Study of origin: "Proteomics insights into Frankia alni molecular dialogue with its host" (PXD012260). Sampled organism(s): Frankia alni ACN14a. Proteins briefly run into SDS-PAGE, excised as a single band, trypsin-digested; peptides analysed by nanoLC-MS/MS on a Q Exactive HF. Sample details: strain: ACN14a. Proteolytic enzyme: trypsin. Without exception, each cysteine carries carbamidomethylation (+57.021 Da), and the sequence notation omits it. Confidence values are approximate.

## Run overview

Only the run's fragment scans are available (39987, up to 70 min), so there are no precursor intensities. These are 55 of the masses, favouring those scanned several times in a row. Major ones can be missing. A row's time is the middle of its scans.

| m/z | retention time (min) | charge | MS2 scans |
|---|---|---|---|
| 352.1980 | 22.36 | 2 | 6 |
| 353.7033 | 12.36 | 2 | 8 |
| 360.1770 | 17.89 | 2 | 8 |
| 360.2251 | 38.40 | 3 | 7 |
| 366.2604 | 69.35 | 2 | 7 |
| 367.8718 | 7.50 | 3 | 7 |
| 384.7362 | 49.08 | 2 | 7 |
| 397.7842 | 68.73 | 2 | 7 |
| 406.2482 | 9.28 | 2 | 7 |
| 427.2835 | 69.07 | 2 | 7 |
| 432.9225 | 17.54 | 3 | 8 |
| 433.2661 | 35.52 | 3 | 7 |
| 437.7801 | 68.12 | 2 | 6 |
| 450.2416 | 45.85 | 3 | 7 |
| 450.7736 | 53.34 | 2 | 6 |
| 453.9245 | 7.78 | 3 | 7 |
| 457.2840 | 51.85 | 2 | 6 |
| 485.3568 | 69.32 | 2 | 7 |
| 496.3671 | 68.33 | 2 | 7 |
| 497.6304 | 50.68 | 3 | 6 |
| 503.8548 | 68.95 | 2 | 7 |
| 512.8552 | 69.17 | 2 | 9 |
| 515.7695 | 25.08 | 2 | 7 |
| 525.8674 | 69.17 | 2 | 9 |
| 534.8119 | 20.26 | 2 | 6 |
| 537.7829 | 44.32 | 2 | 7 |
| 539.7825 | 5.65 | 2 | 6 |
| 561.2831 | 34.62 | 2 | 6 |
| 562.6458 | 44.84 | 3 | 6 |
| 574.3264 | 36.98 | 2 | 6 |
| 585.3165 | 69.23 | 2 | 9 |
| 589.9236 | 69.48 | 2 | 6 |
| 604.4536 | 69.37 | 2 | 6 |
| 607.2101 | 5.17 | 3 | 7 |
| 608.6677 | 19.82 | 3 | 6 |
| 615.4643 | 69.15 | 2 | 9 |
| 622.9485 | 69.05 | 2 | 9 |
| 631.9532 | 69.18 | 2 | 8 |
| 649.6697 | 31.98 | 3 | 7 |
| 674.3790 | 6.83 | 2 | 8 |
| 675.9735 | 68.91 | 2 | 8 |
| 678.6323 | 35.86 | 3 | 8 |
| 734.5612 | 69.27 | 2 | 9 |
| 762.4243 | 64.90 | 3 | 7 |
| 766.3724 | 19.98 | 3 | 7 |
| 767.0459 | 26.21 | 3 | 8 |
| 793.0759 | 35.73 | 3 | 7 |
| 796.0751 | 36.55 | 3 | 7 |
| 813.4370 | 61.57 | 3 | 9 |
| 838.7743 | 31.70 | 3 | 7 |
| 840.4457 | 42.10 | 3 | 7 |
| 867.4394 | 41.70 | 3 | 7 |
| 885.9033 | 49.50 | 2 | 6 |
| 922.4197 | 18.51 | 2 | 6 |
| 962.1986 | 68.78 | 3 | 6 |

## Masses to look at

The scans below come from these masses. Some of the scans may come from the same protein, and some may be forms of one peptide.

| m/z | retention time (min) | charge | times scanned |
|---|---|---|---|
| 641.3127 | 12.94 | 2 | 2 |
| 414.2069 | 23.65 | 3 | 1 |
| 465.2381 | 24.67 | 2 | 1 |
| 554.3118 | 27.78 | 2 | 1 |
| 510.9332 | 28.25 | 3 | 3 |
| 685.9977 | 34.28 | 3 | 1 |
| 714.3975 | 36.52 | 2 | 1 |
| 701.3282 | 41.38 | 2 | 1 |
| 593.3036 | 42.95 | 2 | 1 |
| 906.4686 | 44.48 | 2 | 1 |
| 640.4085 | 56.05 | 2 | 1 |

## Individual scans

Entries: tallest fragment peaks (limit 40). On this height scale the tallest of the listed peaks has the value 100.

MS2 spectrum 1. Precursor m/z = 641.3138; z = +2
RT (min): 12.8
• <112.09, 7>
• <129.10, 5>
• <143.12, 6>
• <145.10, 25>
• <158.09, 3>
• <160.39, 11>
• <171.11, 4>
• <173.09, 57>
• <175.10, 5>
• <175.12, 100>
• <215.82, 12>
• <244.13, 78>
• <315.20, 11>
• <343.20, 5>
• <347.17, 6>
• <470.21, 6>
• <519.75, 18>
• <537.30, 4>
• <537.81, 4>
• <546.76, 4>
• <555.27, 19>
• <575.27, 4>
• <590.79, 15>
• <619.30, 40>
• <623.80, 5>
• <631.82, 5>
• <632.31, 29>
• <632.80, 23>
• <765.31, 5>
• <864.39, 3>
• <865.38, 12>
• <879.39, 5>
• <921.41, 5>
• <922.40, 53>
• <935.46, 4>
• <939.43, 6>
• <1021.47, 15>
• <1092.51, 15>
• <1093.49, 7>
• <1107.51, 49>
Peaks accounted for: 112.09 [imm(R-NH3)]; 143.12 [internal AV-CO]; 145.10 [a2]; 158.09 [y1-NH3]; 171.11 [internal AV]; 173.09 [b2]; 175.12 [y1]; 244.13 [b3]; 315.20 [a4]; 343.20 [b4]; 347.17 [y3]; 470.21 [y8++]; 519.75 [y9++]; 546.76 [y10-NH3++]; 555.27 [y10++]; 590.79 [y11++]; 632.31 [y5]; 632.80 [precursor-NH3++]; 864.39 [y7-H2O]; 865.38 [y7-NH3]; 921.41 [y8-H2O]; 922.40 [y8-NH3]; 935.46 [b9]; 939.43 [y8]; 1021.47 [y9-NH3]; 1092.51 [y10-NH3]; 1107.51 [b11]
Candidates, best first: {"TAAVGSYERGDR": "very strong"}
Protein: HTH-type transcriptional regulator (FRAAL1314, Q0RR48)

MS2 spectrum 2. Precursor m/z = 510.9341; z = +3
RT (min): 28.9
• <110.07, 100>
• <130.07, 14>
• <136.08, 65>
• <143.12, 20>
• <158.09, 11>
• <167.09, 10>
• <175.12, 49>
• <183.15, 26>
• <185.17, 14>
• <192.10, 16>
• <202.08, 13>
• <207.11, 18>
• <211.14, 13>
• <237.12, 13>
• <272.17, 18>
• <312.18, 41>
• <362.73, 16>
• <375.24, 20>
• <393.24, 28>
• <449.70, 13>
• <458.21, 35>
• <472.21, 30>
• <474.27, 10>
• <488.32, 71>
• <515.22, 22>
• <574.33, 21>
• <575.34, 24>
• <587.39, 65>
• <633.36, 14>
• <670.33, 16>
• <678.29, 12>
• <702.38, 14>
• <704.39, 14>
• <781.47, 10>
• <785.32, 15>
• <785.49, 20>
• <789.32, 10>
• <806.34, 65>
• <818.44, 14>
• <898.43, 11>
Peaks accounted for: 110.07 [imm(H)]; 136.08 [imm(Y)]; 158.09 [y1-NH3]; 175.12 [y1]; 362.73 [y6++]; 375.24 [y3]; 472.21 [b8++]; 488.32 [y4]; 515.22 [b4]; 587.39 [y5]; 678.29 [b5]; 781.47 [y7]; 789.32 [b7-NH3]; 806.34 [b7]
Candidates, best first: {"QRDDYAGHVLSIR at M+1": "very strong"}
Protein: HTH-type transcriptional regulator (FRAAL1314, Q0RR48)

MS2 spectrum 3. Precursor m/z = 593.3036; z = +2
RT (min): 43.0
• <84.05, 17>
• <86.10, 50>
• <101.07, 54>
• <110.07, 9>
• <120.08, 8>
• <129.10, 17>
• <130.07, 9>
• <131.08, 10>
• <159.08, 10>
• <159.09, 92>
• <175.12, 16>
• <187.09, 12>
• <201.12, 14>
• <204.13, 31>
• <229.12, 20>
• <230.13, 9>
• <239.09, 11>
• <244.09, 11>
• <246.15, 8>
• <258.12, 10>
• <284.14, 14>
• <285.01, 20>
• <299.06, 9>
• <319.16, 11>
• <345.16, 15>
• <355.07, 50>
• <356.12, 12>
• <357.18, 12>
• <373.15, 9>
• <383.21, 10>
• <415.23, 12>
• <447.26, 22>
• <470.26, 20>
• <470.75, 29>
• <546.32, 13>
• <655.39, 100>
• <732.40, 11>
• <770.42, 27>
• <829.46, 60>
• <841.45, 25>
Peaks accounted for: 84.05 [imm(Q-NH3)]; 86.10 [imm(L/I)]; 101.07 [imm(Q)]; 131.08 [a2]; 159.08 [b2]; 159.09 [imm(W)]; 175.12 [y1]; 345.16 [b3]; 373.15 [internal WAD]; 655.39 [y6]; 770.42 [y7]; 841.45 [y8]
Candidates, best first: {"SAWADPAQALR": "very strong"}
Protein: Acyl-CoA carboxylase subunit epsilon (FRAAL1211, Q0RRE7)

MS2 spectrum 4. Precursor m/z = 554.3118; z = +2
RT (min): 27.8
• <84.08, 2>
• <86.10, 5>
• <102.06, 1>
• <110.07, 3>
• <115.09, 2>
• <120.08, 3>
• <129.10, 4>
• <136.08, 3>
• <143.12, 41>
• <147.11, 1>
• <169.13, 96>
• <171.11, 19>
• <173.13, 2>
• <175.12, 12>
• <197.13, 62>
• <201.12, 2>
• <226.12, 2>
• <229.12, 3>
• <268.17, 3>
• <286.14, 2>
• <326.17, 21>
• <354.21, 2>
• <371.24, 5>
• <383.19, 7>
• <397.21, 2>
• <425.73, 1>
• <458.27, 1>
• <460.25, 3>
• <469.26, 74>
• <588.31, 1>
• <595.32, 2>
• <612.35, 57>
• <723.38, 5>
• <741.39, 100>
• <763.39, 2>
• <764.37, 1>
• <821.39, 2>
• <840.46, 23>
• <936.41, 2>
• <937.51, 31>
Peaks accounted for: 102.06 [imm(E)]; 143.12 [a2]; 169.13 [internal VP-CO]; 171.11 [b2]; 175.12 [y1]; 197.13 [internal VP]; 201.12 [internal VE-CO]; 229.12 [internal VE]; 268.17 [b3]; 286.14 [internal VEG]; 326.17 [internal PVE]; 354.21 [y3-NH3]; 371.24 [y3]; 383.19 [internal PVEG]; 458.27 [y4]; 460.25 [y9-H2O++]; 469.26 [y9++]; 595.32 [y6-NH3]; 612.35 [y6]; 723.38 [y7-H2O]; 741.39 [y7]; 840.46 [y8]; 937.51 [y9]
Candidates, best first: {"AVPVEGPSPVR": "very strong"}
Protein: Acyl-CoA carboxylase subunit epsilon (FRAAL1211, Q0RRE7)

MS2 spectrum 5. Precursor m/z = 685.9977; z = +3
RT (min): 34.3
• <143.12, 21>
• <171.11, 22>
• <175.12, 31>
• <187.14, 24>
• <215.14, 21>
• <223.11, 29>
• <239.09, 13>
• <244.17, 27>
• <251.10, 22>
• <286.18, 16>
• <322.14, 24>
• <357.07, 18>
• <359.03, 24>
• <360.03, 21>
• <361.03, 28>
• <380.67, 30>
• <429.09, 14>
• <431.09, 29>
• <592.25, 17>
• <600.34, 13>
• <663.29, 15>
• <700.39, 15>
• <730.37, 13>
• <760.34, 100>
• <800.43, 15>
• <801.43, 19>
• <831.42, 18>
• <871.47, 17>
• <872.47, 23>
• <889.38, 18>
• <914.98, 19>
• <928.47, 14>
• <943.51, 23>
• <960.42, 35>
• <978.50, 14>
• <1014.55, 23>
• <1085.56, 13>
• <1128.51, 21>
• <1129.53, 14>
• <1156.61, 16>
Peaks accounted for: 143.12 [a2]; 171.11 [b2]; 286.18 [internal LAT]; 380.67 [y7++]; 592.25 [y5]; 663.29 [y6]; 760.34 [y7]; 889.38 [y8]; 928.47 [b10]; 960.42 [y9]; 1128.51 [y11]
Candidates, best first: {"AVAGELATTNPAAEPAACRDA": "strong"}
Protein: Hydrolase (FRAAL4745, Q0RGK1)

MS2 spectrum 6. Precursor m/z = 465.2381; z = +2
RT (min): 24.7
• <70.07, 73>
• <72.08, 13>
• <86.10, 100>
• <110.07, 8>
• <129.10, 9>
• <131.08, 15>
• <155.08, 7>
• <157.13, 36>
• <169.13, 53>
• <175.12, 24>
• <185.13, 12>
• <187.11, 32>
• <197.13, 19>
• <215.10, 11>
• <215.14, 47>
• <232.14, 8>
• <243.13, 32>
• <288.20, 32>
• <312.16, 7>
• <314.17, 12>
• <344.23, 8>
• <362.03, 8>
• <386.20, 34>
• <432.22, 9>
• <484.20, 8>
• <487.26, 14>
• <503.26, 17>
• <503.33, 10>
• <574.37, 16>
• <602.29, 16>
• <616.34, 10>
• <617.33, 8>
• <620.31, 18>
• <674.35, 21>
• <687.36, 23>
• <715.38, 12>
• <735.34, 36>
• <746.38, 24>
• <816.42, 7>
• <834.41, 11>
Peaks accounted for: 70.07 [imm(P)]; 72.08 [imm(V)]; 86.10 [imm(L/I)]; 131.08 [a2]; 175.12 [y1]; 288.20 [y2]; 386.20 [y7++]; 484.20 [internal PGDVD]; 617.33 [y5]; 674.35 [y6]
Candidates, best first: {"SAPGDVDLR": "very strong"}
Protein: Esterase/hydrolase (FRAAL4599, Q0RGZ4)
Probable second peptide in the scan: IEALAAEGR/2 at m/z 465.26, with 232.14 [y2]; 243.13 [b2]; 314.17 [b3]; 432.22 [y4]; 503.26 [y5]; 616.34 [y6]; 816.42 [y8]

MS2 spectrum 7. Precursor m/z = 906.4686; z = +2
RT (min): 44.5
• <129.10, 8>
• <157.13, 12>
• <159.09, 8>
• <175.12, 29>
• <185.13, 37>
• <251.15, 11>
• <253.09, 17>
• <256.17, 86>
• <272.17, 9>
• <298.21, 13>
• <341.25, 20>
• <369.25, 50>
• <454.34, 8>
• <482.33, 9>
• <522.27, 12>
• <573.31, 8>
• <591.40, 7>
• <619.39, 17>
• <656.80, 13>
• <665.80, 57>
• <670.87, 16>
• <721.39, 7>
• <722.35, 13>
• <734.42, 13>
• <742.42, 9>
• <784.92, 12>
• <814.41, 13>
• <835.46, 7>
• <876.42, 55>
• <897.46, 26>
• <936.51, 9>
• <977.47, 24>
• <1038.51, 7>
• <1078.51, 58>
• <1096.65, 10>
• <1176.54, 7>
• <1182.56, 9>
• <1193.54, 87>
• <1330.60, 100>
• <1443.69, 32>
Peaks accounted for: 157.13 [a2]; 175.12 [y1]; 185.13 [b2]; 251.15 [internal LH]; 253.09 [internal HD]; 256.17 [b3]; 298.21 [internal LAL]; 341.25 [a4]; 369.25 [b4]; 454.34 [a5]; 482.33 [b5]; 522.27 [y4]; 591.40 [a6]; 619.39 [b6]; 656.80 [y11-H2O++]; 665.80 [y11++]; 722.35 [y12++]; 734.42 [b7]; 814.41 [y14++]; 835.46 [b8]; 876.42 [y7]; 897.46 [precursor-H2O++]; 936.51 [b9]; 977.47 [y8]; 1078.51 [y9]; 1193.54 [y10]; 1330.60 [y11]; 1443.69 [y12]
Candidates, best first: {"ALALLHDTTPQEFAER": "very strong"}
Protein: HTH-type transcriptional regulator (FRAAL1314, Q0RR48)

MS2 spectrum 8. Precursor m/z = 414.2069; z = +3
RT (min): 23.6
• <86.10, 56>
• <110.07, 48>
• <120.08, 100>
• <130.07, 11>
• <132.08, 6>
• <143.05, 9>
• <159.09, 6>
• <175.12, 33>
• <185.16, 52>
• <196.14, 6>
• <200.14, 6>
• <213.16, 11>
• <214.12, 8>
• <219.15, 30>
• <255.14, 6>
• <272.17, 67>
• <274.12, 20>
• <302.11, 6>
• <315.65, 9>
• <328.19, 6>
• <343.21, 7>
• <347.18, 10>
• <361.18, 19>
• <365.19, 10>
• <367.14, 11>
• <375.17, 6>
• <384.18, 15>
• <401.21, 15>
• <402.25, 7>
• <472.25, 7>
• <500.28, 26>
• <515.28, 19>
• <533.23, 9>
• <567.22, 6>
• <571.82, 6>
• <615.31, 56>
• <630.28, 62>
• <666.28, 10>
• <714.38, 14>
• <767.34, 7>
Peaks accounted for: 86.10 [imm(L/I)]; 110.07 [imm(H)]; 120.08 [imm(F)]; 175.12 [y1]; 214.12 [internal VN]; 219.15 [a2]; 315.65 [y6++]; 361.18 [b3]; 365.19 [internal NLH]; 375.17 [y7-H2O++]; 384.18 [y7++]; 533.23 [y5]; 630.28 [y6]; 767.34 [y7]
Candidates, best first: {"FVNLHPGDGER": "very strong"}
Protein: nicotinamidase (pncA, Q0RNW4)
Probable second peptide in the scan: IVDVPER/2 at m/z 414.23, with 213.16 [b2]; 328.19 [b3]; 401.21 [y3]; 500.28 [y4]; 615.31 [y5]; 714.38 [y6]

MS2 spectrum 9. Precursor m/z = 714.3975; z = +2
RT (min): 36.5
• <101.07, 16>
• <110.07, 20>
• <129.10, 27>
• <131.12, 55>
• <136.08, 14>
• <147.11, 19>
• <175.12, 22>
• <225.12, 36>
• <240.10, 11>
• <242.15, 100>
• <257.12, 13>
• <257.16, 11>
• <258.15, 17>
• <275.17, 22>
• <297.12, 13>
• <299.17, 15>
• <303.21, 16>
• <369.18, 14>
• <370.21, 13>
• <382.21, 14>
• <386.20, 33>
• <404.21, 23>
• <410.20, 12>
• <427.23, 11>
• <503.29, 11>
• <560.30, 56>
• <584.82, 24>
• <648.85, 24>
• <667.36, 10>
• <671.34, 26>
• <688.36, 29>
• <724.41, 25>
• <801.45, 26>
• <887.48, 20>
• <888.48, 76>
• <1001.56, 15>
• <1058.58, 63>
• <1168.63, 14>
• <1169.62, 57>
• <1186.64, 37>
Peaks accounted for: 101.07 [imm(Q)]; 129.10 [y1-H2O]; 147.11 [y1]; 225.12 [b2-NH3]; 242.15 [b2]; 257.12 [internal QQ]; 257.16 [y2-H2O]; 258.15 [y2-NH3]; 275.17 [y2]; 299.17 [internal QGL]; 370.21 [b3]; 386.20 [y3-H2O]; 404.21 [y3]; 410.20 [b4-NH3]; 427.23 [b4]; 503.29 [y4]; 560.30 [y5]; 584.82 [y11-H2O++]; 648.85 [y12-H2O++]; 671.34 [y6-NH3]; 688.36 [y6]; 801.45 [y7]; 888.48 [y8]; 1001.56 [y9]; 1058.58 [y10]; 1168.63 [y11-H2O]; 1169.62 [y11-NH3]; 1186.64 [y11]
Candidates, best first: {"IQQGLSLQGVEQK": "very strong"}
Protein: HTH-type transcriptional regulator (FRAAL1314, Q0RR48)

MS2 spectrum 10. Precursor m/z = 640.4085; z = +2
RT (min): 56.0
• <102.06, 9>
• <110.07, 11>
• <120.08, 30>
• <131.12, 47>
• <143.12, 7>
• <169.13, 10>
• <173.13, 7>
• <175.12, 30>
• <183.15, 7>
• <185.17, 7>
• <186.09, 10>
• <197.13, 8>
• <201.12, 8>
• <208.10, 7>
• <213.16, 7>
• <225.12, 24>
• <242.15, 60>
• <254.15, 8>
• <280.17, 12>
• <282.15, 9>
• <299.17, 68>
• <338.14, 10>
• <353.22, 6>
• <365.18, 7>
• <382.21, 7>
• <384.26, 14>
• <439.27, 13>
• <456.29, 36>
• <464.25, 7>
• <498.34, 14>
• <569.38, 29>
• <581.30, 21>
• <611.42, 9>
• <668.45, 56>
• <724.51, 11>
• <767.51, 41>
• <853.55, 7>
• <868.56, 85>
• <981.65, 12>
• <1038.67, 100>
Peaks accounted for: 173.13 [internal TV-CO]; 175.12 [y1]; 185.17 [internal VL-CO]; 186.09 [internal QG]; 201.12 [internal TV]; 213.16 [internal VL]; 225.12 [b2-NH3]; 242.15 [b2]; 282.15 [b3-NH3]; 299.17 [b3]; 384.26 [y7++]; 439.27 [y4-NH3]; 456.29 [y4]; 569.38 [y5]; 668.45 [y6]; 767.51 [y7]; 868.56 [y8]; 981.65 [y9]; 1038.67 [y10]
Candidates, best first: {"LQGLTVVLPLAR": "very strong"}
Protein: nicotinamidase (pncA, Q0RNW4)
Probable second peptide in the scan: EPEAEILPLLR/2 at m/z 640.37, with 498.34 [y4]; 611.42 [y5]; 724.51 [y6]; 853.55 [y7]

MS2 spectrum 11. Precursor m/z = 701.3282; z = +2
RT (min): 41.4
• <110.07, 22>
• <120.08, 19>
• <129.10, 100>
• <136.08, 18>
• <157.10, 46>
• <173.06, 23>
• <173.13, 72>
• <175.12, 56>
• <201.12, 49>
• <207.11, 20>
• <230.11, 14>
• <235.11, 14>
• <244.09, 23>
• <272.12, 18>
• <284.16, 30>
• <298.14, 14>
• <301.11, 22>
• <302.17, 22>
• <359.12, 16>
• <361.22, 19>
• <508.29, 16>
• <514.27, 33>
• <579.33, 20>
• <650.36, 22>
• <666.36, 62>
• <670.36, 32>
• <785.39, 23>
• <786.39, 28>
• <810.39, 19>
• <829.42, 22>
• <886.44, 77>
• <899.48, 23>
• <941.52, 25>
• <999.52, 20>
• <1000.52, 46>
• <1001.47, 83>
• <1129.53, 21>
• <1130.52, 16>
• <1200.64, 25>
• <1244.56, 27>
Peaks accounted for: 120.08 [imm(F)]; 129.10 [a2]; 136.08 [imm(Y)]; 157.10 [b2]; 173.06 [internal DG]; 175.12 [y1]; 207.11 [internal FS-CO]; 235.11 [internal FS]; 244.09 [internal DGA]; 272.12 [b3]; 301.11 [internal GADG]; 359.12 [internal DGAD]; 361.22 [y3]; 508.29 [y4]; 579.33 [y5]; 666.36 [y6]; 829.42 [y7]; 886.44 [y8]; 1001.47 [y9]; 1129.53 [y11]; 1244.56 [y12]
Candidates, best first: {"GVDGADGYSAFSVR at M+1": "very strong"}
Protein: nicotinamidase (pncA, Q0RNW4)

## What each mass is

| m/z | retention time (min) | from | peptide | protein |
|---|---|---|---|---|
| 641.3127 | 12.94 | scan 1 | TAAVGSYERGDR | HTH-type transcriptional regulator (Q0RR48) |
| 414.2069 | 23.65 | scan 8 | FVNLHPGDGER | pncA |
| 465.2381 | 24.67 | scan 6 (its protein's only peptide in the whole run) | SAPGDVDLR | Esterase/hydrolase (Q0RGZ4) (rests on one peptide) |
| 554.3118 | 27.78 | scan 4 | AVPVEGPSPVR | Acyl-CoA carboxylase subunit epsilon (Q0RRE7) |
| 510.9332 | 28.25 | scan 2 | QRDDYAGHVLSIR at M+1 | HTH-type transcriptional regulator (Q0RR48) |
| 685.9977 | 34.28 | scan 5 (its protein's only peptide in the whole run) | AVAGELATTNPAAEPAACRDA | Hydrolase (Q0RGK1) (rests on one peptide) |
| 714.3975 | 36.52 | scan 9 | IQQGLSLQGVEQK | HTH-type transcriptional regulator (Q0RR48) |
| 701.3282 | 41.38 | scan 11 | GVDGADGYSAFSVR at M+1 | pncA |
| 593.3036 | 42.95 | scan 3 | SAWADPAQALR | Acyl-CoA carboxylase subunit epsilon (Q0RRE7) |
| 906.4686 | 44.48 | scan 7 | ALALLHDTTPQEFAER | HTH-type transcriptional regulator (Q0RR48) |
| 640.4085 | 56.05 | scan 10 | LQGLTVVLPLAR | pncA |

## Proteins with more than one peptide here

- Scans 1, 2, 7 and 9: 4 peptides of HTH-type transcriptional regulator (FRAAL1314, Q0RR48). These scans cover residues 21-33, 40-51, 116-128 and 134-149 of its 169 residues.
- Scans 3 and 4: 2 peptides of Acyl-CoA carboxylase subunit epsilon (FRAAL1211, Q0RRE7). These scans cover residues 37-58 of its 83 residues.
- Scans 8, 10 and 11: 3 peptides of nicotinamidase (pncA, Q0RNW4). These scans cover residues 88-101, 145-156 and 159-169 of its 182 residues.